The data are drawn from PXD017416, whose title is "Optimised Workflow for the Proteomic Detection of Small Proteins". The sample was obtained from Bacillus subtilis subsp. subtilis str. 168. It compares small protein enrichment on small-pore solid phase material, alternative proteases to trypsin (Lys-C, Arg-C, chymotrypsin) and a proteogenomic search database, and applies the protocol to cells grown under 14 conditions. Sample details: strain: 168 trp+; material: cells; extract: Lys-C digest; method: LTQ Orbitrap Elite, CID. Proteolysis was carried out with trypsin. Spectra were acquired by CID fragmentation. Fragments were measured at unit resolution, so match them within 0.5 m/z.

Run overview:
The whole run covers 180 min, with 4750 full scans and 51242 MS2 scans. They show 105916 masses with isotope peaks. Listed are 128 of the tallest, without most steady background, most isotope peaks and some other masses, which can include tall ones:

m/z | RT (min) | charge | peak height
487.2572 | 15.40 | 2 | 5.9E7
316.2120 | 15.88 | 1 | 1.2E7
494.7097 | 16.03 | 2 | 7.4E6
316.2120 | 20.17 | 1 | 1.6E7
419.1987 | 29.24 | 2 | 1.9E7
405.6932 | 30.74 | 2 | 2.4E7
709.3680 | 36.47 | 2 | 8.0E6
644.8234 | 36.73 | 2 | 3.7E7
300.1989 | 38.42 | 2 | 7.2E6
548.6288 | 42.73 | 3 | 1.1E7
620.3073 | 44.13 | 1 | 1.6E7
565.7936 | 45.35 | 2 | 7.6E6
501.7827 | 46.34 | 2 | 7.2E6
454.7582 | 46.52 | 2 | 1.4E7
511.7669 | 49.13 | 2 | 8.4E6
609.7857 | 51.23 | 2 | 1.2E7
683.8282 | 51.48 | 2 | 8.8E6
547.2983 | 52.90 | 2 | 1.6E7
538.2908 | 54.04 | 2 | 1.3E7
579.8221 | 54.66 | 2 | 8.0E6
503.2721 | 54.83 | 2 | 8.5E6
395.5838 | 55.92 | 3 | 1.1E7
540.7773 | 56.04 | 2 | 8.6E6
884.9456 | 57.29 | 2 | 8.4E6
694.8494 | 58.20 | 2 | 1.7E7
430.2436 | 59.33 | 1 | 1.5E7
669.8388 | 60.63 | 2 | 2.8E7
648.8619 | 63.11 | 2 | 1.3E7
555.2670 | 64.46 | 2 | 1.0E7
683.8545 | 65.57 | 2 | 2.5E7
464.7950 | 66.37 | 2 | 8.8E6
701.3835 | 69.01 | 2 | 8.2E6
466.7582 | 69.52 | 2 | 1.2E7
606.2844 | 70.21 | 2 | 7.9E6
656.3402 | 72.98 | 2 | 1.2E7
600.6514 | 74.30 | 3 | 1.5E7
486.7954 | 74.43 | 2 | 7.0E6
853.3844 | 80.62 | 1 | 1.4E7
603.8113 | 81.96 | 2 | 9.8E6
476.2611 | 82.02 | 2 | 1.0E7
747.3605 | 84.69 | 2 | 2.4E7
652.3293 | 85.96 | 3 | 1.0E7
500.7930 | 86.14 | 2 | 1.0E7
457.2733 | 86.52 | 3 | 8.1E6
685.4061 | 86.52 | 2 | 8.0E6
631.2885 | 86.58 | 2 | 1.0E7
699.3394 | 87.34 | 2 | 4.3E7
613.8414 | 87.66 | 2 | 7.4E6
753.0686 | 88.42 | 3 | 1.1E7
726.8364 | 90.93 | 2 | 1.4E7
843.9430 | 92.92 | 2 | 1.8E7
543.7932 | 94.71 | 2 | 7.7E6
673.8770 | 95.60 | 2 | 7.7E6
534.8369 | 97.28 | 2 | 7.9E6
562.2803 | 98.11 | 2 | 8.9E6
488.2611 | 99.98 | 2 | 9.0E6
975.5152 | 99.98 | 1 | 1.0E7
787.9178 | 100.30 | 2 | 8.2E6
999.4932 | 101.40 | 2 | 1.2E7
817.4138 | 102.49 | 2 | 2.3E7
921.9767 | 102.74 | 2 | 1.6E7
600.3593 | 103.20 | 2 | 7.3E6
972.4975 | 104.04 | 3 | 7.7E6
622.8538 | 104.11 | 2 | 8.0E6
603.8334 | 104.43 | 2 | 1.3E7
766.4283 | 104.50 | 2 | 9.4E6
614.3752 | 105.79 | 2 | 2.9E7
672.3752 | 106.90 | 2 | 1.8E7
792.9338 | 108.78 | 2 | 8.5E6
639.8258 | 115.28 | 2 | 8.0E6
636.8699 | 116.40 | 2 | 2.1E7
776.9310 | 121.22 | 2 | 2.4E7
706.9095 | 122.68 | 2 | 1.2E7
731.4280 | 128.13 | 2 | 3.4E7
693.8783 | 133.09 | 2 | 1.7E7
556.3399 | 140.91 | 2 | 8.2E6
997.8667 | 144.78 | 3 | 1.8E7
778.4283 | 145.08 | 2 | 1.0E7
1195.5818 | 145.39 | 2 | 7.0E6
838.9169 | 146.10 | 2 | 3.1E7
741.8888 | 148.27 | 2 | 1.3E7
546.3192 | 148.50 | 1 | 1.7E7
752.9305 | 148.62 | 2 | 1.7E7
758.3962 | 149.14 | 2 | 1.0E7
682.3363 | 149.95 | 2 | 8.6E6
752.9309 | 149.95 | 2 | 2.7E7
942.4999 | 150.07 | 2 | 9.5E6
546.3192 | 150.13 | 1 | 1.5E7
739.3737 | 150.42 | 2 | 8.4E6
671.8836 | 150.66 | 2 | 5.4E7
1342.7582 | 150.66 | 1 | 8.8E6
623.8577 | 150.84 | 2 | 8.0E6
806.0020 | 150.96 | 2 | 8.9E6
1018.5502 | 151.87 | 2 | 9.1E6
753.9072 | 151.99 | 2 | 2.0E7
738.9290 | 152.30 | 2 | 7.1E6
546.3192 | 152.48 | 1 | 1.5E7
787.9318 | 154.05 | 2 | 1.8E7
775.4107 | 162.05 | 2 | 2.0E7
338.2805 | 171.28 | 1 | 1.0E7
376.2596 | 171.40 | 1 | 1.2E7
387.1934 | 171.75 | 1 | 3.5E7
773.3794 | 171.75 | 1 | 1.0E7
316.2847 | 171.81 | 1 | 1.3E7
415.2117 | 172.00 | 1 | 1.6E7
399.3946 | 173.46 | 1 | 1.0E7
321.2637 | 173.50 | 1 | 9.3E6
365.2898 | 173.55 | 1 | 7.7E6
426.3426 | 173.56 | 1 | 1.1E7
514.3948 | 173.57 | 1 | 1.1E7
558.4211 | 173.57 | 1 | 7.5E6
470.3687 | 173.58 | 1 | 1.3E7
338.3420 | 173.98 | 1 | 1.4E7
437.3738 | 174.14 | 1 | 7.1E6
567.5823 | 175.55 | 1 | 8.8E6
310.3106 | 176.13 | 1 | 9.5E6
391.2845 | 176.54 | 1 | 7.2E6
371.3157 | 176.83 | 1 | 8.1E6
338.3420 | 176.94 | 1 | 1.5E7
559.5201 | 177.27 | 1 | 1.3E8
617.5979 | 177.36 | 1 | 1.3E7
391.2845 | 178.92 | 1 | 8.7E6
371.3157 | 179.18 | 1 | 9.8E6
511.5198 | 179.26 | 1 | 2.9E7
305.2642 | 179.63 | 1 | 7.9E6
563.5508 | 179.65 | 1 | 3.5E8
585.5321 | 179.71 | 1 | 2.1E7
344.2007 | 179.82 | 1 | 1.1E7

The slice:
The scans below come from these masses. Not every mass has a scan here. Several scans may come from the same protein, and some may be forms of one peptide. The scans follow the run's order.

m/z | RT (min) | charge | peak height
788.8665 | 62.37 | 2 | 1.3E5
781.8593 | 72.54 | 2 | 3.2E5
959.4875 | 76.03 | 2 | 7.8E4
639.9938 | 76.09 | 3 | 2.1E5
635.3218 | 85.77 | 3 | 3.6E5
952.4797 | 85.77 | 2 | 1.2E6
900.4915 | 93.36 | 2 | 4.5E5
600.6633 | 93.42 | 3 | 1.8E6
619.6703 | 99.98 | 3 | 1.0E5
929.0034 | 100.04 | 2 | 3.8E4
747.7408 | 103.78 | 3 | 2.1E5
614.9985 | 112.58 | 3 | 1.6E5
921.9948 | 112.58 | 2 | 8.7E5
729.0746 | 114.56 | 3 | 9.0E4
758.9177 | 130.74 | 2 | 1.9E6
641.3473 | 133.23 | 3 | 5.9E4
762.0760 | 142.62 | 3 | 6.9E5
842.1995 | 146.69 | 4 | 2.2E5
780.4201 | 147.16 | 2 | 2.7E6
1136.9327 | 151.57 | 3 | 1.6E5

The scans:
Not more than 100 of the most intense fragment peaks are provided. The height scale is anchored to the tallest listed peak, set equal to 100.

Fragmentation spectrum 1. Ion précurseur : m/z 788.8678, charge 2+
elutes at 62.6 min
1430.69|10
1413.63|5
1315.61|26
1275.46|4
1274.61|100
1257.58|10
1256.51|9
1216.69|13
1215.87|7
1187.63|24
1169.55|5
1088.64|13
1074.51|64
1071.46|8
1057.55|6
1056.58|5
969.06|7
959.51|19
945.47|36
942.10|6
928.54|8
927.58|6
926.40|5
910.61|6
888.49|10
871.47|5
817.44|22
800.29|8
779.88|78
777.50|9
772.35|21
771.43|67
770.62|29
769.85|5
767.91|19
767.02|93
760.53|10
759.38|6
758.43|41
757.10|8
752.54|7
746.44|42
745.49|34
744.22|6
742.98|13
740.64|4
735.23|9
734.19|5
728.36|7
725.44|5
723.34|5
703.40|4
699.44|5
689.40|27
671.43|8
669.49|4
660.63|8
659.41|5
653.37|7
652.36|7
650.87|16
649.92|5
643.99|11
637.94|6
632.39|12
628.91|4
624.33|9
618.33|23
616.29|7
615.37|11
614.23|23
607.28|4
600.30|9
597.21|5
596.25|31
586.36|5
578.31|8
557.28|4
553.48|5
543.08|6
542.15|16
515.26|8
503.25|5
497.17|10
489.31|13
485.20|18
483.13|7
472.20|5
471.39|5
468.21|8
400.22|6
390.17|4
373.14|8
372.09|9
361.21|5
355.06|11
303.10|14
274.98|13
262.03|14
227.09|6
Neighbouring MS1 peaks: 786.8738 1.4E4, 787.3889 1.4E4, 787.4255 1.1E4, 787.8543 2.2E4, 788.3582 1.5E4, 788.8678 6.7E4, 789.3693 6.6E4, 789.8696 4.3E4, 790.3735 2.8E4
Ion assignments: 262.03 is y2 | 361.21 is y3 | 489.31 is y4 | 618.33 is y5 | 689.40 is y6 | 817.44 is y7 | 945.47 is y8 | 1074.51 is y9 | 1187.63 is y10 | 1274.61 is y11 | 637.94 is y11^2 | 703.40 is y12^2 | 303.10 is b2 | 390.17 is b3 | 503.25 is b4 | 632.39 is b5 | 888.49 is b7 | 959.51 is b8 | 1315.61 is b11 | 1430.69 is b12 | 472.20 is y4-17 | 600.30 is y5-18 | 671.43 is y6-18 | 800.29 is y7-17 | 928.54 is y8-17 | 1056.58 is y9-18 | 1057.55 is y9-17 | 1169.55 is y10-18 | 1257.58 is y11-17 | 372.09 is b3-18 | 485.20 is b4-18 | 614.23 is b5-18 | 871.47 is b7-17 | 1071.46 is b9-17 | 1413.63 is b12-17 | 274.98 is a2 | 779.88 is precursor-18^2 | 615.37 is b5-18 13C | 1275.46 is y11 13C
Top hit: [Carbamidomethyl]-NMSIEQQAEQVDK, probability 85%; something else, probability 15%
From: Inosine-5'-monophosphate dehydrogenase (guaB, P21879)

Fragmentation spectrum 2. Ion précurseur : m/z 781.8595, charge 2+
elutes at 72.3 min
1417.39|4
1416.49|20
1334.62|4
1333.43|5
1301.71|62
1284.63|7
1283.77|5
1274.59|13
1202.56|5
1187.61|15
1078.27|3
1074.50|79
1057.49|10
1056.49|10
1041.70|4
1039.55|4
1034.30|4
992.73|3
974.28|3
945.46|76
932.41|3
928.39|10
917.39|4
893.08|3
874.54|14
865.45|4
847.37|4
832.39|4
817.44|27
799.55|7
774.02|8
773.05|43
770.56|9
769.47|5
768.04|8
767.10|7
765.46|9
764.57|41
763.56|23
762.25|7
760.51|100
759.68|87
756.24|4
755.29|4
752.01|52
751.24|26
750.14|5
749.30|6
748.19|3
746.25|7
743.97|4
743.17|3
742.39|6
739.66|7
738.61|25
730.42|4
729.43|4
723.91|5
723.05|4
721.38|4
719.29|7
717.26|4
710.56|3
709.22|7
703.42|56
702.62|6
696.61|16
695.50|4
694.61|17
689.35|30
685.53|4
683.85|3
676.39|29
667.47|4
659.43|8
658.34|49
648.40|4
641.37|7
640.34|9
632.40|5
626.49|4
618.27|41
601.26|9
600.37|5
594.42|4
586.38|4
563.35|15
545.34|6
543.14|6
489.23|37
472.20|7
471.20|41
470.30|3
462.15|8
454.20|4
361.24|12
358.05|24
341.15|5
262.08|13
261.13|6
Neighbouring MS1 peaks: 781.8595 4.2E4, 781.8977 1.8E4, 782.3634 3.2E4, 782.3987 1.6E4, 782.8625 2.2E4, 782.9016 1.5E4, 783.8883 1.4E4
Against scan 1, the neutral mass is about 14.02 Da lighter. Recurring here: scan 1's y3, y6, y7, y8, y9, y10, y11 and y12^2. Shifted by that mass: that scan's b11 to 1301.71, b12 to 1416.49.
Ion assignments: 262.08 is y2 | 361.24 is y3 | 689.35 is y6 | 817.44 is y7 | 945.46 is y8 | 1074.50 is y9 | 1187.61 is y10 | 1274.59 is y11 | 703.42 is y12^2 | 746.25 is b6 | 1202.56 is b10 | 1301.71 is b11 | 1416.49 is b12 | 358.05 is b3-18 | 471.20 is b4-18 | 928.39 is b8-17 | 1284.63 is b11-17 | 261.13 is a2 | 917.39 is a8 | 489.23 is b4 or y4 | 601.26 is b5-17 or y5-17 | 618.27 is b5 or y5 | 1056.49 is b9-18 or y9-18 | 1057.49 is y9-17 or b9-17 | 773.05 is precursor-18^2 | 1417.39 is b12 13C
Top hit: [Carbamyl]-NMSIEQQAEQVDK, probability 90%
From: Inosine-5'-monophosphate dehydrogenase (guaB, P21879)

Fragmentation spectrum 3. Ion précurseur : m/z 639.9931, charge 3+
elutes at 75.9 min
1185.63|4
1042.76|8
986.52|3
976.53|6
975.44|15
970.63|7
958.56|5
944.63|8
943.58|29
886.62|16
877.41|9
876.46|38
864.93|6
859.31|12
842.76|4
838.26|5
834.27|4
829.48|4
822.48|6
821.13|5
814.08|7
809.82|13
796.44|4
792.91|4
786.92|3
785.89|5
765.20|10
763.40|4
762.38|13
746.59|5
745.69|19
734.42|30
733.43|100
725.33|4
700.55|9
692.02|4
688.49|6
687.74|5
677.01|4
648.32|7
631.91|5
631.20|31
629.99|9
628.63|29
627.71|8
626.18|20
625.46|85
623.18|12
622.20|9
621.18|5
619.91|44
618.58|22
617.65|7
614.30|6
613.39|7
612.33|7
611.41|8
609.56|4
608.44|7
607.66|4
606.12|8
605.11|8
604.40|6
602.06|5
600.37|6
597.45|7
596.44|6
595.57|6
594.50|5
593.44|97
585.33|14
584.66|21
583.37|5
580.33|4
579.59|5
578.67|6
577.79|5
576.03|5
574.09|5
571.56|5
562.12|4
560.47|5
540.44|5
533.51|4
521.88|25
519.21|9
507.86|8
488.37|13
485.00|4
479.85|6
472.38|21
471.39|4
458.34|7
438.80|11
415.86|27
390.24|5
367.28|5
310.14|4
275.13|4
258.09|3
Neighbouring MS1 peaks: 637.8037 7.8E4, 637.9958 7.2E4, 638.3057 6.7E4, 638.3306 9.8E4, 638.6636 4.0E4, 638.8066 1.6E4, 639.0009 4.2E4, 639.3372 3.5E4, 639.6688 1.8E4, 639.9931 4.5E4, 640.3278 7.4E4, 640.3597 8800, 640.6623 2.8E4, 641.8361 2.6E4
Ion assignments: 275.13 is y2 | 390.24 is y3 | 519.21 is y4 | 648.32 is y5 | 762.38 is y6 | 876.46 is y7 | 438.80 is y7^2 | 975.44 is y8 | 488.37 is y8^2 | 1185.63 is y10 | 593.44 is y10^2 | 733.43 is b6 | 415.86 is b7^2 | 943.58 is b8 | 1042.76 is b9 | 521.88 is b9^2 | 700.55 is b12^2 | 765.20 is b13^2 | 822.48 is b14^2 | 886.62 is b15^2 | 859.31 is y7-17 | 472.38 is b8^2 or b3-18 | 734.42 is b6 13C | 763.40 is y6 13C | 877.41 is y7 13C | 944.63 is b8 13C | 976.53 is y8 13C
Top hit: [Carbamidomethyl]-YRISGVPIVNNEEDQK, probability 55%; something else, probability 45%
From: Inosine-5'-monophosphate dehydrogenase (guaB, P21879), if the peptide is right

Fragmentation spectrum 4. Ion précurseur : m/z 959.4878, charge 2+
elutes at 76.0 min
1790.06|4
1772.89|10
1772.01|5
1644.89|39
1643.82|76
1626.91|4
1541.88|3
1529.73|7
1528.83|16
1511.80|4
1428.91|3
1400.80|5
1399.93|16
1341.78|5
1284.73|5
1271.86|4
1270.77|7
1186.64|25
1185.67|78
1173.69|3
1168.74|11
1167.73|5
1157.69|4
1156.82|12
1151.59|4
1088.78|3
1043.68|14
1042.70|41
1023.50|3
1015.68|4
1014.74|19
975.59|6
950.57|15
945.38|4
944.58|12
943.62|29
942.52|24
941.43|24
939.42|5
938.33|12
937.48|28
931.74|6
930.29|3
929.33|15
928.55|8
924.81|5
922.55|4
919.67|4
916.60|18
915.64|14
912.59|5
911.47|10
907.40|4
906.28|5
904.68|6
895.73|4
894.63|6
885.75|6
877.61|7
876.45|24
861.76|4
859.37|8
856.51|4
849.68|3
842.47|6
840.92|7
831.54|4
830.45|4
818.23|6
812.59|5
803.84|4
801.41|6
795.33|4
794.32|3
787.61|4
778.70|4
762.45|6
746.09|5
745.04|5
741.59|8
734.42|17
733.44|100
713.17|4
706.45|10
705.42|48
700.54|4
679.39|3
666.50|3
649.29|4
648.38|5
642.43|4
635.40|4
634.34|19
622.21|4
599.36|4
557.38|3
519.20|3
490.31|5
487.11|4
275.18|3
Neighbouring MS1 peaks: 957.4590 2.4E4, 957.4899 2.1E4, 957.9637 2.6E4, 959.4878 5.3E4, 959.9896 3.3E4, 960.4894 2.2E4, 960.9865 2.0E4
Ion assignments: 275.18 is y2 | 519.20 is y4 | 648.38 is y5 | 762.45 is y6 | 876.45 is y7 | 975.59 is y8 | 1185.67 is y10 | 1284.73 is y11 | 1341.78 is y12 | 1428.91 is y13 | 1541.88 is y14 | 849.68 is y15^2 | 490.31 is b3 | 634.34 is b5 | 733.44 is b6 | 830.45 is b7 | 943.62 is b8 | 1042.70 is b9 | 1156.82 is b10 | 1270.77 is b11 | 1399.93 is b12 | 1528.83 is b13 | 1643.82 is b14 | 1772.01 is b15 | 859.37 is y7-17 | 1167.73 is y10-18 | 812.59 is b7-18 | 1511.80 is b13-17 | 1626.91 is b14-17 | 705.42 is a6 | 915.64 is a8 | 1014.74 is a9 | 950.57 is precursor-18^2 | 635.40 is b5 13C | 734.42 is b6 13C | 877.61 is y7 13C | 944.58 is b8 13C | 1043.68 is b9 13C | 1157.69 is b10 13C | 1186.64 is y10 13C | 1271.86 is b11 13C | 1400.80 is b12 13C | 1529.73 is b13 13C | 1644.89 is b14 13C
Top hit: [Carbamidomethyl]-YRISGVPIVNNEEDQK, probability 75%; something else, probability 25%
From: Inosine-5'-monophosphate dehydrogenase (guaB, P21879), if the peptide is right

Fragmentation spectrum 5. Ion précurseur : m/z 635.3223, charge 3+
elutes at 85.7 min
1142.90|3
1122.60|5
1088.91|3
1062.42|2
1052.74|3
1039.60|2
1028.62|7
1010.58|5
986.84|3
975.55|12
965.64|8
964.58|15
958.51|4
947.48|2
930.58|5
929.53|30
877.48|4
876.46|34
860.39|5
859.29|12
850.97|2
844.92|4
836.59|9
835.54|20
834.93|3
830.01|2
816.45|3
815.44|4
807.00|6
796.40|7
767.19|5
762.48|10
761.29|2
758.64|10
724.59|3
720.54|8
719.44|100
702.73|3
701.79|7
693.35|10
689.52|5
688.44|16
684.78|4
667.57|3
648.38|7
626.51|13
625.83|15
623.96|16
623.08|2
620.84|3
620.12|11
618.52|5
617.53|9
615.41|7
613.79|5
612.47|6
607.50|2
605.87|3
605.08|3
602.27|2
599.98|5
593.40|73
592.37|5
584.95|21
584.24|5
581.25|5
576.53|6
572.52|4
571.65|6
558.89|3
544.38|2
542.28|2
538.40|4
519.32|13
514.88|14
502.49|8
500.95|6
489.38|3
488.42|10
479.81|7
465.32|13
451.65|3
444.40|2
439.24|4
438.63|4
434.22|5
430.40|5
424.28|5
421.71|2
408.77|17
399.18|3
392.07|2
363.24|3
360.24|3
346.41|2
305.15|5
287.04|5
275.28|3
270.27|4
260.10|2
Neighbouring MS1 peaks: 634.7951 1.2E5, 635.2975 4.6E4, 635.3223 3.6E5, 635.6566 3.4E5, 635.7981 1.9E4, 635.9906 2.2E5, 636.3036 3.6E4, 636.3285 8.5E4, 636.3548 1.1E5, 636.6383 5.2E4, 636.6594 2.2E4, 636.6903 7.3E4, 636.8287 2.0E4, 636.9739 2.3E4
Ion assignments: 275.28 is y2 | 519.32 is y4 | 648.38 is y5 | 762.48 is y6 | 876.46 is y7 | 975.55 is y8 | 488.42 is y8^2 | 593.40 is y10^2 | 363.24 is b2 | 719.44 is b6 | 408.77 is b7^2 | 929.53 is b8 | 465.32 is b8^2 | 1028.62 is b9 | 514.88 is b9^2 | 693.35 is b12^2 | 815.44 is b14^2 | 620.12 is b11-18^2 | 720.54 is b6 13C | 877.48 is y7 13C | 930.58 is b8 13C
Top hit: [Carbamyl]-YRISGVPIVNNEEDQK, probability 85%; something else, probability 15%
From: Inosine-5'-monophosphate dehydrogenase (guaB, P21879)

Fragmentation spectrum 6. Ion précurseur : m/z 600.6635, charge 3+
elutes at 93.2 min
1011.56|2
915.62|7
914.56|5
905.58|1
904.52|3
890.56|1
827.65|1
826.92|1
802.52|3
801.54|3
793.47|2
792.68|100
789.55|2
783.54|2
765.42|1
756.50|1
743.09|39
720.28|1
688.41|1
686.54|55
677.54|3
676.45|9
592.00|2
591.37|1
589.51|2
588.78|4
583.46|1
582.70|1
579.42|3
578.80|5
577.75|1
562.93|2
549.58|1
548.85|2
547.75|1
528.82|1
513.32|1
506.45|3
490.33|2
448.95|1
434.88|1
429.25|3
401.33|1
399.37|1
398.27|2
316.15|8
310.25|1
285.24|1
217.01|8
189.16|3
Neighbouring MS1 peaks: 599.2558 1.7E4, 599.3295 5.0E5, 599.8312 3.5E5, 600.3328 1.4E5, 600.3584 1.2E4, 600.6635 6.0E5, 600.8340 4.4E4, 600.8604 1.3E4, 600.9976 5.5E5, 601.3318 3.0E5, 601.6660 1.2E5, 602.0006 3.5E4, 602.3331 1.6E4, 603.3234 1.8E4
Ion assignments: 490.33 is y4 | 589.51 is y5 | 676.45 is y6 | 904.52 is y8 | 686.54 is y12^2 | 743.09 is y13^2 | 792.68 is y14^2 | 217.01 is b2 | 316.15 is b3 | 429.25 is b4 | 1011.56 is b9 | 506.45 is b9^2 | 562.93 is b10^2 | 783.54 is y14-18^2 | 189.16 is a2 | 905.58 is y8 13C
Top hit: SEVLPRDVDLSVELTK, probability 99%
From: Inosine-5'-monophosphate dehydrogenase (guaB, P21879)

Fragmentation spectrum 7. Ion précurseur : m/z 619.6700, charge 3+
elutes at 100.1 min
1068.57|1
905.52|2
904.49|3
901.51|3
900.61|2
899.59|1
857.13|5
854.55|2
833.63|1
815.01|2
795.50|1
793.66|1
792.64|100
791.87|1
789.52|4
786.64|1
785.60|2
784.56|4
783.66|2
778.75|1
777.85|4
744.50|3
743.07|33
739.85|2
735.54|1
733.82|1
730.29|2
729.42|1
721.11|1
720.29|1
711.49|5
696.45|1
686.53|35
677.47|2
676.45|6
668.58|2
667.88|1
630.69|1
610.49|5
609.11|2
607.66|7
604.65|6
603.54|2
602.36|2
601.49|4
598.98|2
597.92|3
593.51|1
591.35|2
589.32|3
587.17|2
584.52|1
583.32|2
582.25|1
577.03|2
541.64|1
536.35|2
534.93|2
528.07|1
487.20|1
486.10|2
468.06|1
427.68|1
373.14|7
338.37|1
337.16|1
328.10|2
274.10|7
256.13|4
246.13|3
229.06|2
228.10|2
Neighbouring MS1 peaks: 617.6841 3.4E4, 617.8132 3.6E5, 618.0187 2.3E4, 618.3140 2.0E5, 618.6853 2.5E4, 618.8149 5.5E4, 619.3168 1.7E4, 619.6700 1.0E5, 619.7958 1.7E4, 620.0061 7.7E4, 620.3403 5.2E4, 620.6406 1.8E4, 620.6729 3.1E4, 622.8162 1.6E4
Compared with scan 6, this peptide measures about 57.02 Da heavier. The peaks in common include scan 6's y5, y6, y8, y12^2, y13^2 and y14^2. Moved by the same mass, divided by the ion's charge: scan 6's b2 to 274.10, b3 to 373.14, b9^2 to 534.93, b10^2 to 591.35.
Ion assignments: 589.32 is y5 | 676.45 is y6 | 789.52 is y7 | 904.49 is y8 | 686.53 is y12^2 | 743.07 is y13^2 | 792.64 is y14^2 | 857.13 is y15^2 | 274.10 is b2 | 373.14 is b3 | 534.93 is b9^2 | 591.35 is b10^2 | 256.13 is b2-18 | 246.13 is a2 | 677.47 is y6 13C | 905.52 is y8 13C
Top hit: [Carbamidomethyl]-SEVLPRDVDLSVELTK, probability 85%; something else, probability 15%
From: Inosine-5'-monophosphate dehydrogenase (guaB, P21879)

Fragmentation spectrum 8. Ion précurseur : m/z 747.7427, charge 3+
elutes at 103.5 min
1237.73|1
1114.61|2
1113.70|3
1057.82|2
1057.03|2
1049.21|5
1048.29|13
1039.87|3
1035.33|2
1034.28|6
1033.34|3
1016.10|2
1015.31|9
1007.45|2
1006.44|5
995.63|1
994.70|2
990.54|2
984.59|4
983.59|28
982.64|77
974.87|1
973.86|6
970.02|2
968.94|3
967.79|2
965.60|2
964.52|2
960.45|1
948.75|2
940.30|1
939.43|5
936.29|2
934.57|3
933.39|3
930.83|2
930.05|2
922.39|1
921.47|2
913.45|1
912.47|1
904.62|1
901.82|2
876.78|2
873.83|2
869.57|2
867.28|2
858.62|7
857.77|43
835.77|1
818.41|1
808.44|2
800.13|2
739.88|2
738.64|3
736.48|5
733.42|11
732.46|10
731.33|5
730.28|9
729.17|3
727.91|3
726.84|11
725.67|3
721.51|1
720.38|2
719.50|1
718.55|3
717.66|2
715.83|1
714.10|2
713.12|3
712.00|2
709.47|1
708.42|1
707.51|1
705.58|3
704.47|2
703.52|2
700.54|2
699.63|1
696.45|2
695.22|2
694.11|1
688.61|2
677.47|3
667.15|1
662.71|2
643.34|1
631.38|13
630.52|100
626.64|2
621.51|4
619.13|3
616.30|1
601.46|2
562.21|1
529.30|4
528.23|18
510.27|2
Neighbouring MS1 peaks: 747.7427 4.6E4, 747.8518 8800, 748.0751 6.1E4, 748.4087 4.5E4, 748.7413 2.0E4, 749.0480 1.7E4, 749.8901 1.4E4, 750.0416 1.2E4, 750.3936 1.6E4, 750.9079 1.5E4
Ion assignments: 528.23 is y4 | 730.28 is y6 | 990.54 is y8 | 630.52 is y10^2 | 1015.31 is y17^2 | 857.77 is b15^2 | 1048.29 is b18^2 | 510.27 is y4-18 | 982.64 is b17^2 or b9 | 529.30 is y4 13C | 731.33 is y6 13C
Top hit: LVGIITNRDLRFISDYSMK, probability 98%
From: Inosine-5'-monophosphate dehydrogenase (guaB, P21879)

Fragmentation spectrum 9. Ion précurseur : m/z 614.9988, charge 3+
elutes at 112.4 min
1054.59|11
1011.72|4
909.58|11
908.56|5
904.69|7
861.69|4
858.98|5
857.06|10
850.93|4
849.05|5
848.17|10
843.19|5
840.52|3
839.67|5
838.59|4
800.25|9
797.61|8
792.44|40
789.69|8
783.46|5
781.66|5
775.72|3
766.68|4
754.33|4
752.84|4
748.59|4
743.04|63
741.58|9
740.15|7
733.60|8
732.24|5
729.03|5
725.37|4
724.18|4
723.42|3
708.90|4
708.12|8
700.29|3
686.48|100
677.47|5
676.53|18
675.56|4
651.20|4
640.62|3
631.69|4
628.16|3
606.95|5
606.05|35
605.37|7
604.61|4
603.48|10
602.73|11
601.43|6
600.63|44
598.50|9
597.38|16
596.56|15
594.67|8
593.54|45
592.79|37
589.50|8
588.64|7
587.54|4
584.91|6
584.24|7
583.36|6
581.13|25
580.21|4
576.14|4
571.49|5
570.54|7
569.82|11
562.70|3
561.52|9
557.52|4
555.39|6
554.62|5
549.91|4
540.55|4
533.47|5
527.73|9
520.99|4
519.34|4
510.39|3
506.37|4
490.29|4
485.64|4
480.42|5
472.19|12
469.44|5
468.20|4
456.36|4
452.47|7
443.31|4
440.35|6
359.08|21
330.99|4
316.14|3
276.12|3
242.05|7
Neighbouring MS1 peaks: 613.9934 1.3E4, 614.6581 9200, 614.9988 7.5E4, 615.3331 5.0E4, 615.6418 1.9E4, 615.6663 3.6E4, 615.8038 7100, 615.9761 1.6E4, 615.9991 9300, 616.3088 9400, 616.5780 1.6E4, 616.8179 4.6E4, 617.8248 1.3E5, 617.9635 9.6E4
Against scan 7, the neutral mass is about 14.01 Da lighter. Shared peaks include that scan's y5, y6, y12^2, y13^2, y14^2 and y15^2. Moved by the same mass, divided by the ion's charge: scan 7's b3 to 359.08, b9^2 to 527.73.
Ion assignments: 490.29 is y4 | 589.50 is y5 | 676.53 is y6 | 686.48 is y12^2 | 743.04 is y13^2 | 792.44 is y14^2 | 857.06 is y15^2 | 359.08 is b3 | 472.19 is b4 | 1054.59 is b9 | 527.73 is b9^2 | 848.17 is y15-18^2
Top hit: [Carbamyl]-SEVLPRDVDLSVELTK, probability 90%
From: Inosine-5'-monophosphate dehydrogenase (guaB, P21879)

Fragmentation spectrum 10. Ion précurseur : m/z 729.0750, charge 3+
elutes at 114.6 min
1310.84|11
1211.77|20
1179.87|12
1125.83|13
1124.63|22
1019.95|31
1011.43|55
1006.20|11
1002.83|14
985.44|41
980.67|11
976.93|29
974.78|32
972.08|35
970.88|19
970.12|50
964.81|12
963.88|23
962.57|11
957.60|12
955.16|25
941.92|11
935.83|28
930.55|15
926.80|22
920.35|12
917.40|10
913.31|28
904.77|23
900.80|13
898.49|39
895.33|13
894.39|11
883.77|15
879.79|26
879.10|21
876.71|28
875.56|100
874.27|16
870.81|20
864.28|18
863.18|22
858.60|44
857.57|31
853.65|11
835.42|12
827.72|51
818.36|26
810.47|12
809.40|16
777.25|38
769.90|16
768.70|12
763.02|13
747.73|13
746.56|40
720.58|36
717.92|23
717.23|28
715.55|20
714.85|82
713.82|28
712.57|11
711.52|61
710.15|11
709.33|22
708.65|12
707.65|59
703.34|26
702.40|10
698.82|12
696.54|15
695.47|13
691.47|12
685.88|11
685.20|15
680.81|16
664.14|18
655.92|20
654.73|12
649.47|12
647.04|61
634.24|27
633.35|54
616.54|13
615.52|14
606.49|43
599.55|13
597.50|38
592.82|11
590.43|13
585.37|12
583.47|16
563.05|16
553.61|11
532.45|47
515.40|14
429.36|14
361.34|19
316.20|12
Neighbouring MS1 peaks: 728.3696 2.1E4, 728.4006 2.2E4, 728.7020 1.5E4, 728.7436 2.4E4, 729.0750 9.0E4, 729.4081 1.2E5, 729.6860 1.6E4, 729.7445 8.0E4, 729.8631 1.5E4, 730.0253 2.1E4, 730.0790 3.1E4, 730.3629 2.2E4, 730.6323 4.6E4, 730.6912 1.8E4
Relative to scan 6, this peptide measures about 385.23 Da heavier. Recurring here: scan 6's b3, b4 and b10^2. Shifted by that mass, divided by the ion's charge: that scan's y4 to 875.56 (y7 here), y5 to 974.78 (y8 here), y12^2 to 879.10 (y15^2 here), y13^2 to 935.83 (y16^2 here), y14^2 to 985.44 (y17^2 here).
Ion assignments: 361.34 is y3 | 532.45 is y4 | 633.35 is y5 | 746.56 is y6 | 875.56 is y7 | 974.78 is y8 | 879.10 is y15^2 | 935.83 is y16^2 | 985.44 is y17^2 | 316.20 is b3 | 429.36 is b4 | 1124.63 is b10 | 563.05 is b10^2 | 1211.77 is b11 | 606.49 is b11^2 | 1310.84 is b12 | 655.92 is b12^2 | 720.58 is b13^2 | 777.25 is b14^2 | 827.72 is b15^2 | 913.31 is b16^2 | 963.88 is b17^2 | 1019.95 is b18^2 | 515.40 is y4-17 | 597.50 is b11-18^2 | 647.04 is b12-18^2 | 711.52 is b13-18^2 | 634.24 is y5 13C | 747.73 is y6 13C | 876.71 is y7 13C | 1125.83 is b10 13C
Top hit: SEVLPRDVDLSVELTK[Carbamyl]TLK, probability 90%
From: Inosine-5'-monophosphate dehydrogenase (guaB, P21879)

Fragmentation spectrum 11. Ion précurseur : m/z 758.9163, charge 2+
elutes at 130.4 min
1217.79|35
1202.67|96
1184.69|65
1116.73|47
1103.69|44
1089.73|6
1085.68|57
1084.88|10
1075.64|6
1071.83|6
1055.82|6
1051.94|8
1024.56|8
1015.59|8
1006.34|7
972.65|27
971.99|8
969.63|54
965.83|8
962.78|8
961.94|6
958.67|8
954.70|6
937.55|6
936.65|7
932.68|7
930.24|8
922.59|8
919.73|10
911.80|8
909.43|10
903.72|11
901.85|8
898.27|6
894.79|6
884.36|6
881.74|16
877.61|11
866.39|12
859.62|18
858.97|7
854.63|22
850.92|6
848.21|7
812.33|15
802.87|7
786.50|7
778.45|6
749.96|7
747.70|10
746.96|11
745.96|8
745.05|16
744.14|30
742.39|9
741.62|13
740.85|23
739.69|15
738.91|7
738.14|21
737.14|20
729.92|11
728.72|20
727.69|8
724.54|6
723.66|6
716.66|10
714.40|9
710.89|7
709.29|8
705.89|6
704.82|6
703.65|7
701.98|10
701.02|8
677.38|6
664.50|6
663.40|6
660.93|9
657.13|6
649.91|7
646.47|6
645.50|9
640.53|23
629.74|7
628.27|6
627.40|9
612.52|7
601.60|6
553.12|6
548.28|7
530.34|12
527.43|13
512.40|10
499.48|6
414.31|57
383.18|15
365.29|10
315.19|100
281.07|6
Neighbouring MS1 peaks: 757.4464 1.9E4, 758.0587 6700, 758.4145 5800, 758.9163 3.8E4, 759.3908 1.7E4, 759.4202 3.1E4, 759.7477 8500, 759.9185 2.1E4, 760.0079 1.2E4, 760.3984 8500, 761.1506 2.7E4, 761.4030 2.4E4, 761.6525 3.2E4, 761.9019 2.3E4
Ion assignments: 315.19 is y3 | 414.31 is y4 | 527.43 is y5 | 640.53 is y6 | 739.69 is y7 | 854.63 is y8 | 969.63 is y9 | 1116.73 is y10 | 1217.79 is y11 | 548.28 is b5 | 663.40 is b6 | 778.45 is b7 | 877.61 is b8 | 1103.69 is b10 | 1202.67 is b11 | 383.18 is b4-18 | 530.34 is b5-18 | 1085.68 is b10-18 | 1184.69 is b11-18 | 1075.64 is a10 | 749.96 is precursor-18^2
Top hit: EGLTFDDVLLVPAK, probability 99%
From: Inosine-5'-monophosphate dehydrogenase (guaB, P21879)

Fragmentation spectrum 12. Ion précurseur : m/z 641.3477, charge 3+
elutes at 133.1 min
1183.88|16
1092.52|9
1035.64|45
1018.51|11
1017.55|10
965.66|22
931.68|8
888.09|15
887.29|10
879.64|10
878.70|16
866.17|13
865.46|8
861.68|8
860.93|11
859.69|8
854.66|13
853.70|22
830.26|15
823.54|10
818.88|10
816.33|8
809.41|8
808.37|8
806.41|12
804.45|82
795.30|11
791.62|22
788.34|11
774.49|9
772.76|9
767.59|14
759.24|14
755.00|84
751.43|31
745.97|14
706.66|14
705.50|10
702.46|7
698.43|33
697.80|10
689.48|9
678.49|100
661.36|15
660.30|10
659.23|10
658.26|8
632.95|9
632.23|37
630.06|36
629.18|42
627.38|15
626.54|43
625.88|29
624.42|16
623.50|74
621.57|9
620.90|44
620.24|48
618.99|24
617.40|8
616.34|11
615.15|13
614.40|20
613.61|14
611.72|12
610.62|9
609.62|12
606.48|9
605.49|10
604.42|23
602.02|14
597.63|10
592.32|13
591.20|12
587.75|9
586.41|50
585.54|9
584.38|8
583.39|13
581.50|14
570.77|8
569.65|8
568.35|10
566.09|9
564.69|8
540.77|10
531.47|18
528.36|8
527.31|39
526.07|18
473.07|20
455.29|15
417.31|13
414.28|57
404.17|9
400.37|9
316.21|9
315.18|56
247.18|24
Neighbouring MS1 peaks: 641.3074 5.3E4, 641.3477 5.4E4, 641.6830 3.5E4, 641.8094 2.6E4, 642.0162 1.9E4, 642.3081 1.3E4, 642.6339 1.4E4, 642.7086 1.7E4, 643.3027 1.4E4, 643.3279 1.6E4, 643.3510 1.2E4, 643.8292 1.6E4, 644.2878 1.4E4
Compared with scan 11, the neutral mass is about 405.20 Da heavier. The peaks in common include scan 11's y3, y4 and y5.
Ion assignments: 315.18 is y3 | 414.28 is y4 | 527.31 is y5 | 609.62 is y11^2 | 759.24 is y14^2 | 806.41 is b7 | 698.43 is b12^2 | 755.00 is b13^2 | 804.45 is b14^2 | 788.34 is b7-18 | 592.32 is b5 or b10^2 | 528.36 is y5 13C
Top hit: [Carbamyl]-FSKEGLTFDDVLLVPAK, probability 75%; something else, probability 25%
From: Inosine-5'-monophosphate dehydrogenase (guaB, P21879), if the peptide is right

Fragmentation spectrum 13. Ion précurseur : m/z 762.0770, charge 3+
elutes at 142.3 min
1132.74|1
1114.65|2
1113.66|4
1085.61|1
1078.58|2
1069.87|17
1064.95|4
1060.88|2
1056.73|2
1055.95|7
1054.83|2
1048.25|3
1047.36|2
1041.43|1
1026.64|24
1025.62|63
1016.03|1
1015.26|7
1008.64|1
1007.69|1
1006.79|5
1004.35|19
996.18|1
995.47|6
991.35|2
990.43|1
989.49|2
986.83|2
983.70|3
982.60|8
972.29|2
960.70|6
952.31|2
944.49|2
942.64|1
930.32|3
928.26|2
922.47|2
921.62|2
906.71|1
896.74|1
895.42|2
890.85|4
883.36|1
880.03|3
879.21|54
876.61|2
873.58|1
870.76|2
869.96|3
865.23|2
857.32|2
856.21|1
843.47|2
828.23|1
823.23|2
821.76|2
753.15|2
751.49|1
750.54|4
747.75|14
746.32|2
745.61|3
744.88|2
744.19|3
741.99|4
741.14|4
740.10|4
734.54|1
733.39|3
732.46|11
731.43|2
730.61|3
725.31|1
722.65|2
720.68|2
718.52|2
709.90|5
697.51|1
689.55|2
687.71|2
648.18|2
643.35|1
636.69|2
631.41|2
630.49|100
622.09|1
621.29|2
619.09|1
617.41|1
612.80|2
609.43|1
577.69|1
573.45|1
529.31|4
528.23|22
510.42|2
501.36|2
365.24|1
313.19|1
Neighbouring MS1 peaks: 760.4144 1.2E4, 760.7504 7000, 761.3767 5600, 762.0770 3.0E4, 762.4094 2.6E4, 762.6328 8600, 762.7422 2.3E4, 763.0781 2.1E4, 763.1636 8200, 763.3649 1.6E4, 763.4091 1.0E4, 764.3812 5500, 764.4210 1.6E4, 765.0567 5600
Against scan 8, this peptide measures about 43.00 Da heavier. The peaks in common include scan 8's y4, y10^2 and y17^2. Moved by the same mass, divided by the ion's charge: scan 8's b15^2 to 879.21, b18^2 to 1069.87.
Ion assignments: 528.23 is y4 | 630.49 is y10^2 | 1015.26 is y17^2 | 1025.62 is b9 | 879.21 is b15^2 | 960.70 is b16^2 | 1004.35 is b17^2 | 1069.87 is b18^2 | 529.31 is y4 13C | 1026.64 is b9 13C
Top hit: [Carbamyl]-LVGIITNRDLRFISDYSMK, probability 85%; something else, probability 15%
From: Inosine-5'-monophosphate dehydrogenase (guaB, P21879)

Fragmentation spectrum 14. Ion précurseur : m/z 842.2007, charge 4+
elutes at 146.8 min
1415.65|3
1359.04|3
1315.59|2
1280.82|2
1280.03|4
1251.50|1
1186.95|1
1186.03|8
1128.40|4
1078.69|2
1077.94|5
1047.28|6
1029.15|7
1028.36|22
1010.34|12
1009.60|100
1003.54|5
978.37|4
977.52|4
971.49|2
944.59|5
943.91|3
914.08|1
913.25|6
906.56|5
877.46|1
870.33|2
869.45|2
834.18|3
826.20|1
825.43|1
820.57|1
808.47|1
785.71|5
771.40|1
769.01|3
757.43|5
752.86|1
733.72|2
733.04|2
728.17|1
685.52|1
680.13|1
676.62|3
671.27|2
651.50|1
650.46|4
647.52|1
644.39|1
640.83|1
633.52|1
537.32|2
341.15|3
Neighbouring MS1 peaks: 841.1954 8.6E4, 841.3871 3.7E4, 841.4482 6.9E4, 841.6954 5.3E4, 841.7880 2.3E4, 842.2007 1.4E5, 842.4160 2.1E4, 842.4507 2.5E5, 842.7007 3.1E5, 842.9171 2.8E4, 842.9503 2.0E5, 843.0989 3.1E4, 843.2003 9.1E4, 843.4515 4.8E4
Ion assignments: 676.62 is y13^2 | 733.04 is y14^2 | 834.18 is y16^2 | 869.45 is y17^2 | 913.25 is y18^2 | 977.52 is y19^2 | 1028.36 is y20^2 | 1128.40 is y22^2 | 1359.04 is y27^2 | 943.91 is y28^3 | 1009.60 is y30^3 | 341.15 is b3 | 650.46 is b6 | 651.50 is b6 13C
Top hit: LNIPVISAGMDTVTESAMAIAMARQGGLGIIHK, probability 99%
From: Inosine-5'-monophosphate dehydrogenase (guaB, P21879)

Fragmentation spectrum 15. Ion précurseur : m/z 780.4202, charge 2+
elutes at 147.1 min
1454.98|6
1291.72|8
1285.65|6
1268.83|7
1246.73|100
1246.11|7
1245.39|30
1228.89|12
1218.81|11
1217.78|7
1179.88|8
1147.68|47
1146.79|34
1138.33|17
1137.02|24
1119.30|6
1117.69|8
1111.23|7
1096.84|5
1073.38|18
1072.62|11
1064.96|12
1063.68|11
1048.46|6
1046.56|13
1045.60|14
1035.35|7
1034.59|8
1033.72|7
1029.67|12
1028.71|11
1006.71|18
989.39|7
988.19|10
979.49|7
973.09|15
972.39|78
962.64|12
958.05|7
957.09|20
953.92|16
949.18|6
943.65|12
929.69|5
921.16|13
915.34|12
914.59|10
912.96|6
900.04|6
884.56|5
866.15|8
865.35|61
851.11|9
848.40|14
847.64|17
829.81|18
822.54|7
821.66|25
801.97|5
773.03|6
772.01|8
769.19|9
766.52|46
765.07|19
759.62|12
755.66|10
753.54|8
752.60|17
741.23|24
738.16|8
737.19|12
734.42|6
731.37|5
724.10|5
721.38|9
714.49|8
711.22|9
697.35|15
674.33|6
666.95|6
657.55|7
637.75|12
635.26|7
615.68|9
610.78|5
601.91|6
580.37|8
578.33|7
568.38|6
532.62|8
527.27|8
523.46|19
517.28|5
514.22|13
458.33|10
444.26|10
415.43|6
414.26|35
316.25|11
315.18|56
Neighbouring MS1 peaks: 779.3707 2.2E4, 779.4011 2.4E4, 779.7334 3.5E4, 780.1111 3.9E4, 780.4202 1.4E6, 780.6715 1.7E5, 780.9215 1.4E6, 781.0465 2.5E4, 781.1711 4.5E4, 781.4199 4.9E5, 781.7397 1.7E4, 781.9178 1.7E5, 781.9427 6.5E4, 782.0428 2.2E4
Ion assignments: -
Top hit: no peptide assigned

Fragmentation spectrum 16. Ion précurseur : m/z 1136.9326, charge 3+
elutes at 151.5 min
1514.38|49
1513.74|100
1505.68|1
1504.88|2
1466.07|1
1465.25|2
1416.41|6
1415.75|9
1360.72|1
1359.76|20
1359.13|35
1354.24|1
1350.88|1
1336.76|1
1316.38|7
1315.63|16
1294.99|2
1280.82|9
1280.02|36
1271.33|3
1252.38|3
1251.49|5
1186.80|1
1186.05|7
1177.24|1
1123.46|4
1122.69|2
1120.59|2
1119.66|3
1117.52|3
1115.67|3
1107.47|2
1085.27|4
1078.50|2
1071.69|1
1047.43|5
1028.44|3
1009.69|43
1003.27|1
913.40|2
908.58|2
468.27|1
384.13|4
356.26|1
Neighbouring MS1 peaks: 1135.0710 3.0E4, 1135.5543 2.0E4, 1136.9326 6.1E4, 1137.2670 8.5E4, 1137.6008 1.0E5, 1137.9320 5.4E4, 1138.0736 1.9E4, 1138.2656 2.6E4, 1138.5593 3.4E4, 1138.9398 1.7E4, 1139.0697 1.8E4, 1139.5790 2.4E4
Ion assignments: 1028.44 is y20^2 | 1186.05 is y23^2 | 1251.49 is y24^2 | 1280.02 is y25^2 | 1315.63 is y26^2 | 1359.13 is y27^2 | 1513.74 is y30^2 | 1085.27 is y32^3 | 384.13 is b3
Top hit: [Carbamyl]-LNIPVISAGMDTVTESAMAIAMARQGGLGIIHK, probability 35%; something else, probability 65%
From: Inosine-5'-monophosphate dehydrogenase (guaB, P21879), if the peptide is right

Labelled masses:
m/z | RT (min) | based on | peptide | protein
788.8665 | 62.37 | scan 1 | [Carbamidomethyl]-NMSIEQQAEQVDK | guaB
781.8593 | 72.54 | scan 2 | [Carbamyl]-NMSIEQQAEQVDK | guaB
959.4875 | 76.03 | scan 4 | [Carbamidomethyl]-YRISGVPIVNNEEDQK (uncertain) | guaB, if the peptide is right
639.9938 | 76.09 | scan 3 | [Carbamidomethyl]-YRISGVPIVNNEEDQK (uncertain) | guaB, if the peptide is right
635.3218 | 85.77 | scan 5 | [Carbamyl]-YRISGVPIVNNEEDQK | guaB
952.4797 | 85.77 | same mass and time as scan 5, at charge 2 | [Carbamyl]-YRISGVPIVNNEEDQK | guaB
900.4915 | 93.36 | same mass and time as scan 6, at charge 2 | SEVLPRDVDLSVELTK | guaB
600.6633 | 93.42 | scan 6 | SEVLPRDVDLSVELTK | guaB
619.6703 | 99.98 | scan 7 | [Carbamidomethyl]-SEVLPRDVDLSVELTK | guaB
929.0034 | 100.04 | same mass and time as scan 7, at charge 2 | [Carbamidomethyl]-SEVLPRDVDLSVELTK | guaB
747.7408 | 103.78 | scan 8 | LVGIITNRDLRFISDYSMK | guaB
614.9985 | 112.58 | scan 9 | [Carbamyl]-SEVLPRDVDLSVELTK | guaB
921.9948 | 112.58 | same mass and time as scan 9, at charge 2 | [Carbamyl]-SEVLPRDVDLSVELTK | guaB
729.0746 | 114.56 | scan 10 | SEVLPRDVDLSVELTK[Carbamyl]TLK | guaB
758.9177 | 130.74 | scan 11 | EGLTFDDVLLVPAK | guaB
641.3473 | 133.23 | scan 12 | [Carbamyl]-FSKEGLTFDDVLLVPAK (uncertain) | guaB, if the peptide is right
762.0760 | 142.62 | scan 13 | [Carbamyl]-LVGIITNRDLRFISDYSMK | guaB
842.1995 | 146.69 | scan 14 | LNIPVISAGMDTVTESAMAIAMARQGGLGIIHK | guaB
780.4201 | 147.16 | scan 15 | unknown | -
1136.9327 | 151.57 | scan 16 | [Carbamyl]-LNIPVISAGMDTVTESAMAIAMARQGGLGIIHK (only a guess) | guaB, if the peptide is right

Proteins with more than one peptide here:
- Scans 1, 2, 5, 6, 7, 8, 9, 10, 11, 13 and 14: 7 peptides of Inosine-5'-monophosphate dehydrogenase (guaB, P21879). These scans cover residues 9-87 and 118-152 of its 488 residues. Scans 3, 4, 12 and 16 may belong here too.